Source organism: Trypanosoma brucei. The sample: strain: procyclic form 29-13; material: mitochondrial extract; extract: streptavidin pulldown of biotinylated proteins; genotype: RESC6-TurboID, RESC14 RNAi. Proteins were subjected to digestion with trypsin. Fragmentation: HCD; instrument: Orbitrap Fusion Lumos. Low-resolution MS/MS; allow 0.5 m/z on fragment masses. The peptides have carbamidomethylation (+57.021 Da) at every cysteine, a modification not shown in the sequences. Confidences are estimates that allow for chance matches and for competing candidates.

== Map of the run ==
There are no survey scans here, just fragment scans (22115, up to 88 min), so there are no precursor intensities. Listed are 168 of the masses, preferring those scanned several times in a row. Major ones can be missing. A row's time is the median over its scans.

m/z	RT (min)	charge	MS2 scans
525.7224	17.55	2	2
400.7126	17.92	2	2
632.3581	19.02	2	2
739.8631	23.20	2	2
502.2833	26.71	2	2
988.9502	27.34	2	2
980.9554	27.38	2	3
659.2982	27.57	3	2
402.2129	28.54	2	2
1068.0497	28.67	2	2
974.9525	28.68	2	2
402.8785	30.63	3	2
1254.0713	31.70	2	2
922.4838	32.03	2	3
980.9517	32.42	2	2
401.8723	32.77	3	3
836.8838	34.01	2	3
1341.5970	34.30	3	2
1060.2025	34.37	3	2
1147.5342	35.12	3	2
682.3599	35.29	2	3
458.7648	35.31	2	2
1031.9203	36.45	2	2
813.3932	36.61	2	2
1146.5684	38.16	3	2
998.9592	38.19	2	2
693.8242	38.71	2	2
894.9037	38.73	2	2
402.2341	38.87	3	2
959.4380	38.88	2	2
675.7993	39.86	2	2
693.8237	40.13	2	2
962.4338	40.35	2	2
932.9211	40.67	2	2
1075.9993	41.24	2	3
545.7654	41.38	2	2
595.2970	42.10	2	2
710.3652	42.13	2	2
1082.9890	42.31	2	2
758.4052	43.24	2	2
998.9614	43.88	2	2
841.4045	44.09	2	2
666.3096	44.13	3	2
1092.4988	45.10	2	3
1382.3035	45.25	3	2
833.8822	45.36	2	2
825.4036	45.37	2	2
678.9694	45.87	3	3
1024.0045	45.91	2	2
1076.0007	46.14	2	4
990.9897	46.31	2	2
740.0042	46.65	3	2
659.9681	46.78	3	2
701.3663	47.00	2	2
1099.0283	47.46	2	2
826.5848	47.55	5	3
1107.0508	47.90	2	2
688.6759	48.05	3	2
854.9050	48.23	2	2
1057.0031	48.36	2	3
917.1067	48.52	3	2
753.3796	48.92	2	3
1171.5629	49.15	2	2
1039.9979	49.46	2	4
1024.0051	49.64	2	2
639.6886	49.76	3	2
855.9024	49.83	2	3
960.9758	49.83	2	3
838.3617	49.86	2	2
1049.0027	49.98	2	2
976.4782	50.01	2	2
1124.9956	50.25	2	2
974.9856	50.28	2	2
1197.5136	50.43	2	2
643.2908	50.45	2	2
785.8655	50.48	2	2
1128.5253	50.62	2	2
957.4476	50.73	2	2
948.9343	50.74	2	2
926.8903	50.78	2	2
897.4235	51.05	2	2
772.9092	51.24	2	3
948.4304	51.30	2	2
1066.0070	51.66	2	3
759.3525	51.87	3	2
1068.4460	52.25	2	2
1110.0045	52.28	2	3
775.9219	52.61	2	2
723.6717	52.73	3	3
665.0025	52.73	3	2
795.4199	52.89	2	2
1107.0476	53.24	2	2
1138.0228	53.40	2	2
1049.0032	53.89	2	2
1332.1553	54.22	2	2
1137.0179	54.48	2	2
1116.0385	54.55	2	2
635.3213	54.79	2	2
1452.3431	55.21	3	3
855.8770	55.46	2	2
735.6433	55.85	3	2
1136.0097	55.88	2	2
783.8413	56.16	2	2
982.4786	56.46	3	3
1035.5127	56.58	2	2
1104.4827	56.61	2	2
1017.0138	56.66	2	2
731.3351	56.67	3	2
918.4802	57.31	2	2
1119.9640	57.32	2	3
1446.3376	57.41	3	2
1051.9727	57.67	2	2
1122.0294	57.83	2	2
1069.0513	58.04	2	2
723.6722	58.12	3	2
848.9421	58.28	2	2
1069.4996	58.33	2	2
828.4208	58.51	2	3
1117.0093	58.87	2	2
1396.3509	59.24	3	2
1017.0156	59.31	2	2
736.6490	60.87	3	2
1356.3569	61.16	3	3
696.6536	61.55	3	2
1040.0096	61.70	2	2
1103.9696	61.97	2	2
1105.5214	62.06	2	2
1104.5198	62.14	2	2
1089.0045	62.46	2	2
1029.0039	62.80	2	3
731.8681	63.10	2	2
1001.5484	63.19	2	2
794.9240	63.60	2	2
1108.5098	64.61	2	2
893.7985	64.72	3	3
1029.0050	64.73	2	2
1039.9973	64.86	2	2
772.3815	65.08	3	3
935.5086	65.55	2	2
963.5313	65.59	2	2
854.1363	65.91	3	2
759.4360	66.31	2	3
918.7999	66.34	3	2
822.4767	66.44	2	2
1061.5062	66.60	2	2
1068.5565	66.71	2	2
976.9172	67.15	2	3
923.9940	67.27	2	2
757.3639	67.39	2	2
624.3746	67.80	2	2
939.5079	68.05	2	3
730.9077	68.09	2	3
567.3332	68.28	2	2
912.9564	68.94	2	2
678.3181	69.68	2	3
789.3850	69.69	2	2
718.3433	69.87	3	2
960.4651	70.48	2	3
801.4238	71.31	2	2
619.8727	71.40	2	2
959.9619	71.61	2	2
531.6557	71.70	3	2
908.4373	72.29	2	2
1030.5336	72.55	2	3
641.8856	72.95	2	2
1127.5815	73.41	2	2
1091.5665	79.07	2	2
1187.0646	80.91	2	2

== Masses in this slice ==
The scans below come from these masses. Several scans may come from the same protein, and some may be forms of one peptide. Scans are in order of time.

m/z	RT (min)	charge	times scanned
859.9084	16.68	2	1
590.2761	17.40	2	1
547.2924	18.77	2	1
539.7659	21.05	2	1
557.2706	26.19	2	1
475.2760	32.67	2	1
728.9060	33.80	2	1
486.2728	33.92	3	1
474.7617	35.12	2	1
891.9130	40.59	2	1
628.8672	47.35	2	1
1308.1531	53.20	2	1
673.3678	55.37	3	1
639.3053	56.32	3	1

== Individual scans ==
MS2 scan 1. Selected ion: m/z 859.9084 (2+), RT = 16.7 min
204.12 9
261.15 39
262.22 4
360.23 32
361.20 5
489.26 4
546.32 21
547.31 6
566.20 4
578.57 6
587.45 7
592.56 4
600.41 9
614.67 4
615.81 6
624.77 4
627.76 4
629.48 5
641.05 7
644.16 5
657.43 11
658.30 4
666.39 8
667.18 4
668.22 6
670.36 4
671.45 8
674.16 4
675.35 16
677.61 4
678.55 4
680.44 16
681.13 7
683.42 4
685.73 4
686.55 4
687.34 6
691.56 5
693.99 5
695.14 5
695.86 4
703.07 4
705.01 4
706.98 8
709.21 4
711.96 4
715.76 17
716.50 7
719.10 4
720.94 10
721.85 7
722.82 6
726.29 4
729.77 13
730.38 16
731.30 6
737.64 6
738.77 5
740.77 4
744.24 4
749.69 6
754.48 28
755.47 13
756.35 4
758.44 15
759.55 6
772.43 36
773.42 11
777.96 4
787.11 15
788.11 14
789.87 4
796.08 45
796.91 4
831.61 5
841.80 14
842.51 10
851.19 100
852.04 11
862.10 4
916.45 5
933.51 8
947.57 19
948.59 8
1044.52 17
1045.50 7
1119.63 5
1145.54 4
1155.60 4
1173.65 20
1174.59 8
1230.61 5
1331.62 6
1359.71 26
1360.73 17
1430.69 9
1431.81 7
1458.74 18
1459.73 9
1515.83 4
Likeliest peptide: GSGGAGGRGDSGKEGEVGGK [99%]
Source protein: Prokaryotic-type class I peptide chain release factors domain-containing protein (Tb10.70.7440, Q38CG3)
Matched peaks: 204.12 [y(2)]; 261.15 [y(3)]; 360.23 [y(4)]; 361.20 [y(4) M+1]; 489.26 [y(5)]; 546.32 [y(6)]; 547.31 [y(6) M+1]; 600.41 [b(8)]; 657.43 [b(9)]; 675.35 [y(7)]; 680.44 [b(16) 2+]; 754.48 [b(10)-H2O]; 755.47 [b(10)-H2O M+1]; 758.44 [b(18) 2+]; 772.43 [b(10)]; 773.42 [b(10) M+1]; 787.11 [b(19) 2+]; 842.51 [y(9)-H2O or b(11)-NH3]; 851.19 [prec-H2O 2+]; 916.45 [b(12)]; 947.57 [y(10)]; 948.59 [y(10) M+1]; 1044.52 [b(13)]; 1119.63 [y(12)]; 1155.60 [b(14)-H2O]; 1173.65 [b(14)]; 1174.59 [b(14) M+1]; 1230.61 [b(15)]; 1359.71 [b(16)]; 1360.73 [b(16) M+1]; 1430.69 [a(17)]; 1458.74 [b(17)]; 1459.73 [b(17) M+1]; 1515.83 [b(18)]

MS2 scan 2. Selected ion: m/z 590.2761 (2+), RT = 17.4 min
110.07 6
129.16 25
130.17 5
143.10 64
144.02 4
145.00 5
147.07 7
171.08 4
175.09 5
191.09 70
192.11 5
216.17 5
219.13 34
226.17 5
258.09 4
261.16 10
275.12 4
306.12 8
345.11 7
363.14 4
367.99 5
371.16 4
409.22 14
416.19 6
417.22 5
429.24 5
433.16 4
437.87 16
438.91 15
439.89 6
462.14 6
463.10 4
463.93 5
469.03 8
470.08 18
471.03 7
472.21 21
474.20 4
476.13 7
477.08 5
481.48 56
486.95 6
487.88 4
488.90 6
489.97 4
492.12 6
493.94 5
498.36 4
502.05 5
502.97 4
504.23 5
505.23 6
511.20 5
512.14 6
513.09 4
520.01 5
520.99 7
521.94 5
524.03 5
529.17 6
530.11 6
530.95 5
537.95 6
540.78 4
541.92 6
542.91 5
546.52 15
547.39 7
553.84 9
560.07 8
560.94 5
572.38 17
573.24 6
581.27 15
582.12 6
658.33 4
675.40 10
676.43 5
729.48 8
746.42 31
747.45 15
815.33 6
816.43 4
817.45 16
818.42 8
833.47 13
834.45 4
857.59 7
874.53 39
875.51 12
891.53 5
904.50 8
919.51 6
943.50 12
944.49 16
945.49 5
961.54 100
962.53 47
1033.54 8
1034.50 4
Likeliest peptide: SMSGAAERENK [99%]
Source protein: Prokaryotic-type class I peptide chain release factors domain-containing protein (Tb10.70.7440, Q38CG3)
Matched peaks: 129.16 [y(1)-H2O]; 147.07 [y(1)]; 191.09 [a(2)]; 219.13 [b(2)]; 261.16 [y(2)]; 306.12 [b(3)]; 345.11 [b(4)-H2O]; 363.14 [b(4)]; 409.22 [y(7) 2+]; 416.19 [b(5)-H2O]; 437.87 [y(8) 2+]; 481.48 [y(9) 2+]; 505.23 [b(6)]; 546.52 [y(4) or y(10) 2+]; 581.27 [prec-H2O 2+]; 658.33 [y(5)-NH3]; 675.40 [y(5)]; 676.43 [y(5) M+1]; 729.48 [y(6)-NH3]; 746.42 [y(6)]; 747.45 [y(6) M+1]; 817.45 [y(7)]; 818.42 [y(7) M+1]; 874.53 [y(8)]; 875.51 [y(8) M+1]; 919.51 [b(9)]; 943.50 [y(9)-H2O]; 944.49 [y(9)-NH3]; 945.49 [y(9)-NH3 M+1]; 961.54 [y(9)]; 962.53 [y(9) M+1]; 1033.54 [b(10)]; 1034.50 [b(10) M+1]

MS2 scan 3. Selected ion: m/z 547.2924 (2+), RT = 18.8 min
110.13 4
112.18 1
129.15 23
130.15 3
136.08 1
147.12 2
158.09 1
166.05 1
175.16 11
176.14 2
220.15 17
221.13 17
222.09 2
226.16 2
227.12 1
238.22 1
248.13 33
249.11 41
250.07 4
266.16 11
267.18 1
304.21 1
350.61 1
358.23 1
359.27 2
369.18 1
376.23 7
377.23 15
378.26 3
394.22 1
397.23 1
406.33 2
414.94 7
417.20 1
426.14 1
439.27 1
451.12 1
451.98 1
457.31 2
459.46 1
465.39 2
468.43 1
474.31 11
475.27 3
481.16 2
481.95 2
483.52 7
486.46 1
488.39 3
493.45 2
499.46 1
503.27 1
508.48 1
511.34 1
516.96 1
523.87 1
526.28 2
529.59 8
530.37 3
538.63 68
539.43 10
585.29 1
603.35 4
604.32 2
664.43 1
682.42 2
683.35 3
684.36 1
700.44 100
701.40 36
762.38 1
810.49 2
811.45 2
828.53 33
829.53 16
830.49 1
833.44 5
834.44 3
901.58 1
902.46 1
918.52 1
Likeliest peptide: QHKPEGLER [99%]
Source protein: Prokaryotic-type class I peptide chain release factors domain-containing protein (Tb10.70.7440, Q38CG3)
Matched peaks: 110.13 [imm H]; 175.16 [y(1)]; 248.13 [b(2)-H2O]; 249.11 [b(2)-NH3]; 266.16 [b(2)]; 376.23 [b(3)-H2O]; 377.23 [b(3)-NH3]; 378.26 [b(3)-NH3 M+1]; 414.94 [y(7) 2+]; 474.31 [y(4)]; 475.27 [y(4) M+1]; 483.52 [y(8) 2+]; 538.63 [prec-H2O 2+]; 683.35 [y(6)-NH3]; 684.36 [y(6)-NH3 M+1]; 700.44 [y(6)]; 701.40 [y(6) M+1]; 811.45 [y(7)-NH3]; 828.53 [y(7)]; 829.53 [y(7) M+1]

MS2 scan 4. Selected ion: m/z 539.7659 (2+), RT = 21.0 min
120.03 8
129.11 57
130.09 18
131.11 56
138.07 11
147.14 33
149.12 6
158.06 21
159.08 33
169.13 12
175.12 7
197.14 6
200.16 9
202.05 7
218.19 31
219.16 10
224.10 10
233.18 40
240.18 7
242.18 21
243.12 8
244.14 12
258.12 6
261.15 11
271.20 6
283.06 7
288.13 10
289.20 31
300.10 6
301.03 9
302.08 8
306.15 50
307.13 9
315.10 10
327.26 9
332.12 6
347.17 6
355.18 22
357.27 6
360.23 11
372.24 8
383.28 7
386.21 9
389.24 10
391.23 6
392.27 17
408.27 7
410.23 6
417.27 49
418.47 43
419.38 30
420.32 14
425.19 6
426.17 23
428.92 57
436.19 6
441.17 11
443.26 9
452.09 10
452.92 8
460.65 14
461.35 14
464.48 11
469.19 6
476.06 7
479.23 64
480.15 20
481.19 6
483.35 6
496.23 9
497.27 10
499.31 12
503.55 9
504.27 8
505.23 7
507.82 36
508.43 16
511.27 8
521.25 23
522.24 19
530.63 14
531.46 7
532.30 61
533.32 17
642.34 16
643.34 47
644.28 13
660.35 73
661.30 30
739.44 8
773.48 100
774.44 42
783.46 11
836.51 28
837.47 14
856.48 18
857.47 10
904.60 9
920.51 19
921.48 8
Likeliest peptide: SAM[+15.9949]LQDGAAAK [99%]
Source protein: Prokaryotic-type class I peptide chain release factors domain-containing protein (Tb10.70.7440, Q38CG3)
Matched peaks: 129.11 [y(1)-H2O]; 131.11 [a(2)]; 147.14 [y(1)]; 159.08 [b(2)]; 200.16 [y(2)-H2O]; 218.19 [y(2)]; 271.20 [y(3)-H2O]; 288.13 [b(3)-H2O]; 289.20 [y(3)]; 306.15 [b(3)]; 360.23 [y(4)]; 391.23 [a(4)]; 417.27 [y(5)]; 496.23 [y(10) 2+]; 532.30 [y(6)]; 533.32 [y(6) M+1]; 642.34 [y(7)-H2O]; 660.35 [y(7)]; 661.30 [y(7) M+1]; 773.48 [y(8)]; 774.44 [y(8) M+1]; 920.51 [y(9)]; 921.48 [y(9) M+1]

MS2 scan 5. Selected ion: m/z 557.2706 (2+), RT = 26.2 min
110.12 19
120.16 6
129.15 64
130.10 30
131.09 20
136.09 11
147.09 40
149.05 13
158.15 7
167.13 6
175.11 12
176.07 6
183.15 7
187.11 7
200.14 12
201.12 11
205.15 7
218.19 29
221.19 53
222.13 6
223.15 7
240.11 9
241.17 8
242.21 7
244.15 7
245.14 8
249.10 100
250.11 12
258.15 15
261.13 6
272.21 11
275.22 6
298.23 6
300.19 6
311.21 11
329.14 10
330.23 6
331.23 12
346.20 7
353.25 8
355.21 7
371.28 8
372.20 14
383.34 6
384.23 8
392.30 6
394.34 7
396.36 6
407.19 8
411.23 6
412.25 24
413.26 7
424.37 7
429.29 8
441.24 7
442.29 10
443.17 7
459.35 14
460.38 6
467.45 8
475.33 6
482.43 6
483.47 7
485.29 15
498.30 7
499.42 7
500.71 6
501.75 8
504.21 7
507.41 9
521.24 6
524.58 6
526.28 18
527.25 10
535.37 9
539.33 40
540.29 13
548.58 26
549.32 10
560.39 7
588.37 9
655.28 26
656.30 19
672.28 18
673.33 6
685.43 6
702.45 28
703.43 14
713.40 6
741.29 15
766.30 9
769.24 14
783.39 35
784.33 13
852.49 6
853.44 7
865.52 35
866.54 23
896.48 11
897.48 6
Likeliest peptide: [-17.0265]-QHYNEQLAK [99%]
Source protein: Prokaryotic-type class I peptide chain release factors domain-containing protein (Tb10.70.7440, Q38CG3)
Matched peaks: 110.12 [imm H]; 129.15 [y(1)-H2O]; 136.09 [imm Y]; 147.09 [y(1)]; 200.14 [y(2)-H2O]; 218.19 [y(2)]; 221.19 [a(2)]; 249.10 [b(2)]; 331.23 [y(3)]; 384.23 [a(3)]; 412.25 [b(3)]; 413.26 [b(3) M+1]; 442.29 [y(4)-NH3]; 459.35 [y(4)]; 498.30 [a(4)]; 526.28 [b(4)]; 548.58 [prec-H2O 2+]; 588.37 [y(5)]; 655.28 [b(5)]; 685.43 [y(6)-NH3]; 702.45 [y(6)]; 703.43 [y(6) M+1]; 766.30 [b(6)-NH3]; 783.39 [b(6)]; 784.33 [b(6) M+1]; 865.52 [y(7)]; 866.54 [y(7) M+1]; 896.48 [b(7)]; 897.48 [b(7) M+1]

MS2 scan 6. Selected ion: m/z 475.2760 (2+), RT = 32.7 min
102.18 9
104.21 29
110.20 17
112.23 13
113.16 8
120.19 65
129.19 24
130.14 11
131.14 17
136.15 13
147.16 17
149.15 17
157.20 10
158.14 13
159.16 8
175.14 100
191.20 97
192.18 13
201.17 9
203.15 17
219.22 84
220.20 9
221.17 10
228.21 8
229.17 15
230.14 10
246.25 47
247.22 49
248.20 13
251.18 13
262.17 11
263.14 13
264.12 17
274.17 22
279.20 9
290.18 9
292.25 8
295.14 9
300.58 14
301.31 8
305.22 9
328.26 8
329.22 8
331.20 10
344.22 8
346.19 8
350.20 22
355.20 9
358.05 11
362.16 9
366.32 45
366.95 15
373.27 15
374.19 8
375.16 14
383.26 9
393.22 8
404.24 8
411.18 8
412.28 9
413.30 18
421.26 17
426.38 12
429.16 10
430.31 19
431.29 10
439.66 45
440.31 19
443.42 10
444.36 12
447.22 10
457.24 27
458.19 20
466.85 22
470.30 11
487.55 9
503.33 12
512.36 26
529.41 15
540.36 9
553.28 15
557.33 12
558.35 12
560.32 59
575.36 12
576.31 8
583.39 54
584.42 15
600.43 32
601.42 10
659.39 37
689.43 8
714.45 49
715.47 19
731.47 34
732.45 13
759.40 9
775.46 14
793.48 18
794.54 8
Likeliest peptide: AFMAVVRR [99%]
Source protein: Prokaryotic-type class I peptide chain release factors domain-containing protein (Tb10.70.7440, Q38CG3)
Matched peaks: 120.19 [imm F]; 158.14 [y(1)-NH3]; 175.14 [y(1)]; 191.20 [a(2)]; 201.17 [b(2)-H2O]; 219.22 [b(2)]; 331.20 [y(2)]; 350.20 [b(3)]; 366.32 [y(6) 2+]; 404.24 [b(4)-NH3]; 412.28 [y(3)-H2O]; 413.30 [y(3)-NH3]; 421.26 [b(4)]; 430.31 [y(3)]; 439.66 [y(7) 2+]; 512.36 [y(4)-NH3]; 529.41 [y(4)]; 600.43 [y(5)]; 601.42 [y(5) M+1]; 731.47 [y(6)]; 732.45 [y(6) M+1]; 775.46 [b(7)]

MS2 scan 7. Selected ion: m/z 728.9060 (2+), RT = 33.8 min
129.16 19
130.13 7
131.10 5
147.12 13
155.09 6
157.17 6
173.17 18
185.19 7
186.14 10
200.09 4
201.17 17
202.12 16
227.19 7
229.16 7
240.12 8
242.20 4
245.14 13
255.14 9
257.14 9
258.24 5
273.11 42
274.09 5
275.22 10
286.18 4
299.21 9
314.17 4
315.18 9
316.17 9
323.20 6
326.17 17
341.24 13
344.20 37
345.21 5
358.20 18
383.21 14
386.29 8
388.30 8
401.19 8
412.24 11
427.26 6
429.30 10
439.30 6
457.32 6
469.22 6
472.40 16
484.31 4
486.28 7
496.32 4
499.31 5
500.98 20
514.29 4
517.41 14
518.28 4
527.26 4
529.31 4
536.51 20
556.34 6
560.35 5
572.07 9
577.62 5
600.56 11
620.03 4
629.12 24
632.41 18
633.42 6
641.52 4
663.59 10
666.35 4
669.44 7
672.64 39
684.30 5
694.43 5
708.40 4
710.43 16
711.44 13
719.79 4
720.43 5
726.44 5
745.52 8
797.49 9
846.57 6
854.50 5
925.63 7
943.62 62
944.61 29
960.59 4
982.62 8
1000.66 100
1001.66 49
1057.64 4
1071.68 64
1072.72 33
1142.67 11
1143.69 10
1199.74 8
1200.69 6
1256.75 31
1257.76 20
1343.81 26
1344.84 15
Likeliest peptide: ISGGAAGPTIDELKK [99%]
Source protein: Prokaryotic-type class I peptide chain release factors domain-containing protein (Tb10.70.7440, Q38CG3)
Matched peaks: 129.16 [y(1)-H2O]; 147.12 [y(1)]; 173.17 [a(2)]; 201.17 [b(2)]; 240.12 [b(3)-H2O]; 275.22 [y(2)]; 315.18 [b(4)]; 358.20 [a(5)]; 386.29 [b(5)]; 388.30 [y(3)]; 429.30 [a(6)]; 439.30 [b(6)-H2O]; 457.32 [b(6)]; 472.40 [y(8) 2+]; 496.32 [b(7)-H2O]; 499.31 [y(4)-H2O]; 500.98 [y(9) 2+]; 514.29 [b(7)]; 517.41 [y(4)]; 518.28 [y(4) M+1]; 536.51 [y(10) 2+]; 572.07 [y(11) 2+]; 600.56 [y(12) 2+]; 629.12 [y(13) 2+]; 632.41 [y(5)]; 633.42 [y(5) M+1]; 663.59 [y(14)-H2O 2+]; 672.64 [y(14) 2+]; 694.43 [b(9)-H2O]; 745.52 [y(6)]; 797.49 [a(10)]; 846.57 [y(7)]; 925.63 [y(8)-H2O]; 943.62 [y(8)]; 944.61 [y(8) M+1]; 982.62 [y(9)-H2O]; 1000.66 [y(9)]; 1001.66 [y(9) M+1]; 1071.68 [y(10)]; 1072.72 [y(10) M+1]; 1142.67 [y(11)]; 1143.69 [y(11) M+1]; 1199.74 [y(12)]; 1200.69 [y(12) M+1]; 1256.75 [y(13)]; 1257.76 [y(13) M+1]; 1343.81 [y(14)]; 1344.84 [y(14) M+1]

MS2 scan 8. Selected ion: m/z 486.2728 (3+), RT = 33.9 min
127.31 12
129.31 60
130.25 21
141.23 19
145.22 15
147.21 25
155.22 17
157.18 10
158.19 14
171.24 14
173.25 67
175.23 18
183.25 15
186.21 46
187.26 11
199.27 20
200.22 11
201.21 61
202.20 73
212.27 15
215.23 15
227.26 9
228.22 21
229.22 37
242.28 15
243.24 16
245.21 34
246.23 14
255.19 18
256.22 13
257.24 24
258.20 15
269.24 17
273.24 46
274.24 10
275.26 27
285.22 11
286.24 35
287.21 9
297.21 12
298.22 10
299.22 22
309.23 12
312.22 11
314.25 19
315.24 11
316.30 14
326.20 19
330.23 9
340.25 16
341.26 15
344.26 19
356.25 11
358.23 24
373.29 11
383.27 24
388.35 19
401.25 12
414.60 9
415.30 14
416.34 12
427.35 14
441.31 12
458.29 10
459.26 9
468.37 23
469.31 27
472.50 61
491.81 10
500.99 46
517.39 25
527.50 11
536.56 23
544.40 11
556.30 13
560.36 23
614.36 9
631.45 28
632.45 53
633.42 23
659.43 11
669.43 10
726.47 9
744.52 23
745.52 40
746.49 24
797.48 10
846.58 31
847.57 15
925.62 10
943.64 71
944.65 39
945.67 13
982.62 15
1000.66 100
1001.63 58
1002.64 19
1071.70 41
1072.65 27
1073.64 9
Same neutral mass as scan 7, in a different charge state and at about the same time. Shared peaks include scan 7's y(6), y(7), y(8), y(8) 2+, y(9), y(9) 2+, y(10) and y(10) 2+.
Likeliest peptide: ISGGAAGPTIDELKK [99%]
Source protein: Prokaryotic-type class I peptide chain release factors domain-containing protein (Tb10.70.7440, Q38CG3)
Matched peaks: 147.21 [y(1)]; 173.25 [a(2)]; 201.21 [b(2)]; 257.24 [y(2)-H2O]; 275.26 [y(2)]; 297.21 [b(4)-H2O or b(8)-H2O 2+]; 388.35 [y(3)]; 472.50 [y(8) 2+]; 500.99 [y(9) 2+]; 517.39 [y(4)]; 536.56 [y(10) 2+]; 632.45 [y(5)]; 633.42 [y(5) M+1]; 745.52 [y(6)]; 746.49 [y(6) M+1]; 846.58 [y(7)]; 847.57 [y(7) M+1]; 943.64 [y(8)]; 944.65 [y(8) M+1]; 1000.66 [y(9)]; 1001.63 [y(9) M+1]; 1071.70 [y(10)]; 1072.65 [y(10) M+1]

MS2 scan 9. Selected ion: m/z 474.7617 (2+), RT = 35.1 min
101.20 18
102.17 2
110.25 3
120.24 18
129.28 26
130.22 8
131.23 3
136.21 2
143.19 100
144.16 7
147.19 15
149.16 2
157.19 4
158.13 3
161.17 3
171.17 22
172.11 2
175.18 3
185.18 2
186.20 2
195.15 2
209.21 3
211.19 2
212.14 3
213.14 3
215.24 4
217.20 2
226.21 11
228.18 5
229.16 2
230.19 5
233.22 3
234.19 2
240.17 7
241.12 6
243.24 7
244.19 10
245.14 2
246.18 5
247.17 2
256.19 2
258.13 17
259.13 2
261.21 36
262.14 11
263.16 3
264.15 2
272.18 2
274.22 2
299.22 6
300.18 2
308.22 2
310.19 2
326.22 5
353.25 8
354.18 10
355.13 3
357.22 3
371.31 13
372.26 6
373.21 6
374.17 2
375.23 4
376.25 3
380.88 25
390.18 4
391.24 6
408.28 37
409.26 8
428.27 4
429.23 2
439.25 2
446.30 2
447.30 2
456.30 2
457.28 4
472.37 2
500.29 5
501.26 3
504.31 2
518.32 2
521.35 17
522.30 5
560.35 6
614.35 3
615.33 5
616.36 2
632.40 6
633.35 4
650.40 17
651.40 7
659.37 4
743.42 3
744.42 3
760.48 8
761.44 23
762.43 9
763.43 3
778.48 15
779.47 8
Likeliest peptide: AVQEIFNK [99%]
Source protein: Prokaryotic-type class I peptide chain release factors domain-containing protein (Tb10.70.7440, Q38CG3)
Matched peaks: 120.24 [imm F]; 143.19 [a(2)]; 147.19 [y(1)]; 171.17 [b(2)]; 243.24 [y(2)-H2O]; 244.19 [y(2)-NH3]; 261.21 [y(2)]; 299.22 [b(3)]; 380.88 [y(6)-H2O 2+]; 391.24 [y(3)-NH3]; 408.28 [y(3)]; 409.26 [y(3) M+1]; 428.27 [b(4)]; 504.31 [y(4)-NH3]; 521.35 [y(4)]; 522.30 [y(4) M+1]; 632.40 [y(5)-H2O]; 650.40 [y(5)]; 651.40 [y(5) M+1]; 760.48 [y(6)-H2O]; 761.44 [y(6)-NH3]; 762.43 [y(6)-NH3 M+1]; 778.48 [y(6)]; 779.47 [y(6) M+1]

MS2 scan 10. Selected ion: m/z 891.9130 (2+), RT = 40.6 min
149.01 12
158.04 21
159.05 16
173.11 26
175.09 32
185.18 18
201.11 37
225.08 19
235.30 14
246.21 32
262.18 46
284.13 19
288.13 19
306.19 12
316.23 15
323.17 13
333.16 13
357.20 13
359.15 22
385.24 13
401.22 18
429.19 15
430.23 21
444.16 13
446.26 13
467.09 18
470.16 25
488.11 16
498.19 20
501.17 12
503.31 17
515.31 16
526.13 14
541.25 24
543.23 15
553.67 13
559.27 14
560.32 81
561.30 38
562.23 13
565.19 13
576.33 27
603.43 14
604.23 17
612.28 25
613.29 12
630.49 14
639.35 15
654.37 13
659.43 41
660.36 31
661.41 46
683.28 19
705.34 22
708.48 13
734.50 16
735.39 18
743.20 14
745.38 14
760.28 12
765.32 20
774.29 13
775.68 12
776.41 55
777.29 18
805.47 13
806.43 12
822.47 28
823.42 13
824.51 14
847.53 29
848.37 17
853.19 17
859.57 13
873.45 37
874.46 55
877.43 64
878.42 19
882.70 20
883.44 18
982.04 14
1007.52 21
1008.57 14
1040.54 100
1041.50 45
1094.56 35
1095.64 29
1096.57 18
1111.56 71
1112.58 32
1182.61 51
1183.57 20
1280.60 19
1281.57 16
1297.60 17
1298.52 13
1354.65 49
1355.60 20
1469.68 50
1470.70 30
Likeliest peptide: LSIDGDAAYTAEAQDSR [99%]
Source protein: Prokaryotic-type class I peptide chain release factors domain-containing protein (Tb10.70.7440, Q38CG3)
Matched peaks: 173.11 [a(2)]; 175.09 [y(1)]; 201.11 [b(2)]; 262.18 [y(2)]; 401.22 [a(4)]; 429.19 [b(4)]; 559.27 [y(5)-NH3]; 576.33 [y(5)]; 654.37 [b(7)-H2O]; 705.34 [y(6)]; 735.39 [y(14) 2+]; 776.41 [y(7)]; 777.29 [y(7) M+1]; 877.43 [y(8)]; 878.42 [y(8) M+1]; 1007.52 [b(10)]; 1008.57 [b(10) M+1]; 1040.54 [y(9)]; 1041.50 [y(9) M+1]; 1094.56 [y(10)-NH3]; 1095.64 [y(10)-NH3 M+1]; 1111.56 [y(10)]; 1112.58 [y(10) M+1]; 1182.61 [y(11)]; 1183.57 [y(11) M+1]; 1280.60 [y(12)-NH3]; 1281.57 [y(12)-NH3 M+1]; 1297.60 [y(12)]; 1298.52 [y(12) M+1]; 1354.65 [y(13)]; 1355.60 [y(13) M+1]; 1469.68 [y(14)]; 1470.70 [y(14) M+1]

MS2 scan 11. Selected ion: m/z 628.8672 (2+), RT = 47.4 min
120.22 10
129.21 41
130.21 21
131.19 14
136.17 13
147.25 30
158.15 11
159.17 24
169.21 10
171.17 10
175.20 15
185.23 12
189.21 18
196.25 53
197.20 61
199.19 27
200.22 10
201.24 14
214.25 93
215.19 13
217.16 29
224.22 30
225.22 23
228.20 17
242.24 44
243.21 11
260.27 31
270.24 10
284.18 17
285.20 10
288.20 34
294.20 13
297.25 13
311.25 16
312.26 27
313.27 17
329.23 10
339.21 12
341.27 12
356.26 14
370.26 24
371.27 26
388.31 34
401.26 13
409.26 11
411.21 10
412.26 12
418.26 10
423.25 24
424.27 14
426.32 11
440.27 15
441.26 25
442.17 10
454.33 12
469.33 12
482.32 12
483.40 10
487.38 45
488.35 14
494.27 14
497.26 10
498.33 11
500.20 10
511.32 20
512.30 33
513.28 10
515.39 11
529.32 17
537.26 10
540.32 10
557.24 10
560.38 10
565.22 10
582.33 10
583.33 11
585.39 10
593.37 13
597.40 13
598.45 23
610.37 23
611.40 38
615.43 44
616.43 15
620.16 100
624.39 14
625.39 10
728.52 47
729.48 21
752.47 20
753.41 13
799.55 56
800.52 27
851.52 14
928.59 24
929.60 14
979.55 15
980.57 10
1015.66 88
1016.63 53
Likeliest peptide: QLSEALQVQLK [99%]
Source protein: Prokaryotic-type class I peptide chain release factors domain-containing protein (Tb10.70.7440, Q38CG3)
Matched peaks: 129.21 [y(1)-H2O]; 147.25 [y(1)]; 214.25 [a(2)]; 224.22 [b(2)-H2O]; 242.24 [b(2)]; 260.27 [y(2)]; 311.25 [b(3)-H2O]; 312.26 [b(3)-NH3]; 329.23 [b(3)]; 370.26 [y(3)-H2O]; 371.27 [y(3)-NH3]; 388.31 [y(3)]; 440.27 [b(4)-H2O]; 441.26 [b(4)-NH3]; 442.17 [b(4)-NH3 M+1]; 469.33 [y(4)-H2O]; 487.38 [y(4)]; 488.35 [y(4) M+1]; 511.32 [b(5)-H2O]; 512.30 [b(5)-NH3]; 513.28 [b(5)-NH3 M+1]; 529.32 [b(5)]; 598.45 [y(5)-NH3]; 615.43 [y(5)]; 616.43 [y(5) M+1]; 620.16 [prec-H2O 2+]; 624.39 [b(6)-H2O]; 728.52 [y(6)]; 729.48 [y(6) M+1]; 752.47 [b(7)-H2O]; 799.55 [y(7)]; 800.52 [y(7) M+1]; 851.52 [b(8)-H2O]; 928.59 [y(8)]; 929.60 [y(8) M+1]; 979.55 [b(9)-H2O]; 1015.66 [y(9)]; 1016.63 [y(9) M+1]

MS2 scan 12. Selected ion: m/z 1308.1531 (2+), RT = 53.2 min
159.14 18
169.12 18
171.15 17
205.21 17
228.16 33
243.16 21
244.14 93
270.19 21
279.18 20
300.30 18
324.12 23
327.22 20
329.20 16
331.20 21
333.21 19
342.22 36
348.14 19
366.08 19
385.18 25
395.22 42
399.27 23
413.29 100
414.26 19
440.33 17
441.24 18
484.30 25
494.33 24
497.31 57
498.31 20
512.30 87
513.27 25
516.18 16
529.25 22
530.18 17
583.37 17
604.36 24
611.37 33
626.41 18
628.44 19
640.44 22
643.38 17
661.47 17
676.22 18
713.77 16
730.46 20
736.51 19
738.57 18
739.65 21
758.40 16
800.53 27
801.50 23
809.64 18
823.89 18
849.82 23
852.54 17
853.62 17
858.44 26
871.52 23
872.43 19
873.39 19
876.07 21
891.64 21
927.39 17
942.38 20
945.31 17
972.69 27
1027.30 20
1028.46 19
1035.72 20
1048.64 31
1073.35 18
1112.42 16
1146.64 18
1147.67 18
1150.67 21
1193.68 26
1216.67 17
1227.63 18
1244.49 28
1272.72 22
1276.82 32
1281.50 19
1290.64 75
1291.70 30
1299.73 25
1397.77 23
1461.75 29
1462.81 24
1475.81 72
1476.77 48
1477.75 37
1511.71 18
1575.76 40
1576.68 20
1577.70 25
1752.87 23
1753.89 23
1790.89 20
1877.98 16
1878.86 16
Likeliest peptide: ELVAVVQSTLNGNGSSGSDGM[+15.9949]VGPVPK [99%]
Source protein: Prokaryotic-type class I peptide chain release factors domain-containing protein (Tb10.70.7440, Q38CG3)
Matched peaks: 243.16 [b(2)]; 244.14 [y(2)]; 324.12 [b(3)-H2O]; 342.22 [b(3)]; 385.18 [a(4)]; 395.22 [b(4)-H2O]; 413.29 [b(4)]; 414.26 [b(4) M+1]; 440.33 [y(4)]; 484.30 [a(5)]; 494.33 [b(5)-H2O]; 497.31 [y(5)]; 498.31 [y(5) M+1]; 512.30 [b(5)]; 513.27 [b(5) M+1]; 583.37 [a(6)]; 611.37 [b(6)]; 800.53 [y(8)]; 1146.64 [y(12)]; 1193.68 [b(12)-H2O]; 1290.64 [y(14)]; 1291.70 [y(14) M+1]; 1461.75 [y(16)]; 1462.81 [y(16) M+1]; 1575.76 [y(17)]; 1576.68 [y(17) M+1]

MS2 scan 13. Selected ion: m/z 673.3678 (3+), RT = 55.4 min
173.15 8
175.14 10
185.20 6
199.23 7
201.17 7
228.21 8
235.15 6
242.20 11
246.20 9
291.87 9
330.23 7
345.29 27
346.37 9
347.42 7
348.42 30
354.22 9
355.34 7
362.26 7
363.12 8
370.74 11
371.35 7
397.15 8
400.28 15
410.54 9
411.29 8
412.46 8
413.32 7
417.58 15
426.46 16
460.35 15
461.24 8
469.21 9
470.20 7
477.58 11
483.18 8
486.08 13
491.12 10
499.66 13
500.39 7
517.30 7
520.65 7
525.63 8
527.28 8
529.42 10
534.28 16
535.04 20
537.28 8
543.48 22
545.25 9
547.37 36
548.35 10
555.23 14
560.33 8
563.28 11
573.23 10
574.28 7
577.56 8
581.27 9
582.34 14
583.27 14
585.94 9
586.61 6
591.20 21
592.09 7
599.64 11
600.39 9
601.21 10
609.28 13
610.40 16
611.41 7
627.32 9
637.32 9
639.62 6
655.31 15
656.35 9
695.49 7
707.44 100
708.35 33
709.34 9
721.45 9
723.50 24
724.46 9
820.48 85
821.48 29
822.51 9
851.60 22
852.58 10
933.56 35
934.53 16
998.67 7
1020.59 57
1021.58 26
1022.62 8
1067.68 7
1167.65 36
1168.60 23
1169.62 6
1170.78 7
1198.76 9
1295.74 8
Likeliest peptide: KRDPLLQFSLLCSDVAR [99%]
Source protein: Prokaryotic-type class I peptide chain release factors domain-containing protein (Tb10.70.7440, Q38CG3)
Matched peaks: 173.15 [y(3) 2+]; 175.14 [y(1)]; 228.21 [y(2)-H2O]; 246.20 [y(2)]; 345.29 [y(3)]; 354.22 [y(6) 2+]; 362.26 [b(6) 2+]; 400.28 [b(3)]; 426.46 [b(7) 2+]; 460.35 [y(4)]; 543.48 [b(9) 2+]; 547.37 [y(5)]; 548.35 [y(5) M+1]; 610.40 [b(5)]; 611.41 [b(5) M+1]; 695.49 [a(6)]; 707.44 [y(6)]; 708.35 [y(6) M+1]; 723.50 [b(6)]; 724.46 [b(6) M+1]; 820.48 [y(7)]; 821.48 [y(7) M+1]; 851.60 [b(7)]; 852.58 [b(7) M+1]; 933.56 [y(8)]; 934.53 [y(8) M+1]; 998.67 [b(8)]; 1020.59 [y(9)]; 1021.58 [y(9) M+1]; 1067.68 [b(9)-H2O]; 1167.65 [y(10)]; 1168.60 [y(10) M+1]; 1198.76 [b(10)]; 1295.74 [y(11)]

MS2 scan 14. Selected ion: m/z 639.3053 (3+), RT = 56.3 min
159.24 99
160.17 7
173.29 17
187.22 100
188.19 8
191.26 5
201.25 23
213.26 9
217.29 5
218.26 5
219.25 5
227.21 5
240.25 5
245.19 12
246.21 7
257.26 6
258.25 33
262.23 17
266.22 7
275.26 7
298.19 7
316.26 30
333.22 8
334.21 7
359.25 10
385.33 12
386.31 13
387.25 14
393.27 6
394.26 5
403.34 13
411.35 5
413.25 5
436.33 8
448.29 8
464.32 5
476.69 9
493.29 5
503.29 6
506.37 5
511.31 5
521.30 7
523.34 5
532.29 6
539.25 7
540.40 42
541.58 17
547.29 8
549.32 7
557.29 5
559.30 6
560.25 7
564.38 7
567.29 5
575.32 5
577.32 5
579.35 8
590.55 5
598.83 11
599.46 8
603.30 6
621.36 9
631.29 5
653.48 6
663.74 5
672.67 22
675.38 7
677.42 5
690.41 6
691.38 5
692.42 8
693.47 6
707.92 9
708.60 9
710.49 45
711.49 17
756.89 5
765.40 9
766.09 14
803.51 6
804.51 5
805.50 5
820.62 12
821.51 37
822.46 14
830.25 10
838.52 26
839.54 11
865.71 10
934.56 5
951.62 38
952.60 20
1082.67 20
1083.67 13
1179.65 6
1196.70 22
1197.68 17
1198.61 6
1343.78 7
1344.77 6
Likeliest peptide: DAAEDAFNMLQGIHQQK [99%]
Source protein: Prokaryotic-type class I peptide chain release factors domain-containing protein (Tb10.70.7440, Q38CG3)
Matched peaks: 159.24 [a(2)]; 187.22 [b(2)]; 240.25 [b(3)-H2O]; 257.26 [y(2)-H2O]; 258.25 [b(3)]; 275.26 [y(2)]; 359.25 [a(4)]; 385.33 [y(3)-H2O]; 386.31 [y(3)-NH3]; 387.25 [b(4)]; 403.34 [y(3)]; 476.69 [y(8) 2+]; 523.34 [y(4)-NH3]; 540.40 [y(4)]; 541.58 [y(4) M+1]; 598.83 [y(10) 2+]; 653.48 [y(5)]; 672.67 [y(11) 2+]; 707.92 [y(12) 2+]; 710.49 [y(6)]; 711.49 [y(6) M+1]; 765.40 [y(13) 2+]; 820.62 [y(7)-H2O]; 821.51 [b(15) 2+]; 830.25 [y(14) 2+]; 838.52 [y(7)]; 839.54 [y(7) M+1]; 865.71 [y(15) 2+]; 934.56 [y(8)-NH3]; 951.62 [y(8)]; 952.60 [y(8) M+1]; 1082.67 [y(9)]; 1083.67 [y(9) M+1]; 1179.65 [y(10)-NH3]; 1196.70 [y(10)]; 1197.68 [y(10) M+1]; 1343.78 [y(11)]; 1344.77 [y(11) M+1]

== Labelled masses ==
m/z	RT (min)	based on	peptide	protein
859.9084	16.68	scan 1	GSGGAGGRGDSGKEGEVGGK	Prokaryotic-type class I peptide chain release factors domain-containing protein (Q38CG3)
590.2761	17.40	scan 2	SMSGAAERENK	Prokaryotic-type class I peptide chain release factors domain-containing protein (Q38CG3)
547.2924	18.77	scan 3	QHKPEGLER	Prokaryotic-type class I peptide chain release factors domain-containing protein (Q38CG3)
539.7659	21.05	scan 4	SAM[+15.9949]LQDGAAAK	Prokaryotic-type class I peptide chain release factors domain-containing protein (Q38CG3)
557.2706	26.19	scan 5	[-17.0265]-QHYNEQLAK	Prokaryotic-type class I peptide chain release factors domain-containing protein (Q38CG3)
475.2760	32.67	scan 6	AFMAVVRR	Prokaryotic-type class I peptide chain release factors domain-containing protein (Q38CG3)
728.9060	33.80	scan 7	ISGGAAGPTIDELKK	Prokaryotic-type class I peptide chain release factors domain-containing protein (Q38CG3)
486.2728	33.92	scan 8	ISGGAAGPTIDELKK	Prokaryotic-type class I peptide chain release factors domain-containing protein (Q38CG3)
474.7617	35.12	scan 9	AVQEIFNK	Prokaryotic-type class I peptide chain release factors domain-containing protein (Q38CG3)
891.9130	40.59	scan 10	LSIDGDAAYTAEAQDSR	Prokaryotic-type class I peptide chain release factors domain-containing protein (Q38CG3)
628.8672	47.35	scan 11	QLSEALQVQLK	Prokaryotic-type class I peptide chain release factors domain-containing protein (Q38CG3)
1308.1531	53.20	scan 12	ELVAVVQSTLNGNGSSGSDGM[+15.9949]VGPVPK	Prokaryotic-type class I peptide chain release factors domain-containing protein (Q38CG3)
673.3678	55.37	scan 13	KRDPLLQFSLLCSDVAR	Prokaryotic-type class I peptide chain release factors domain-containing protein (Q38CG3)
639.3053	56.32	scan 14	DAAEDAFNMLQGIHQQK	Prokaryotic-type class I peptide chain release factors domain-containing protein (Q38CG3)

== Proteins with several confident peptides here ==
- Scans 1, 2, 3, 4, 5, 6, 7, 8, 9, 10, 11, 12, 13 and 14: 13 peptides of Prokaryotic-type class I peptide chain release factors domain-containing protein (Tb10.70.7440, Q38CG3). These scans cover residues 32-51, 74-81, 142-152, 169-183, 290-300, 318-334, 345-361, 368-386, 514-530 and 549-593 of its 632 residues.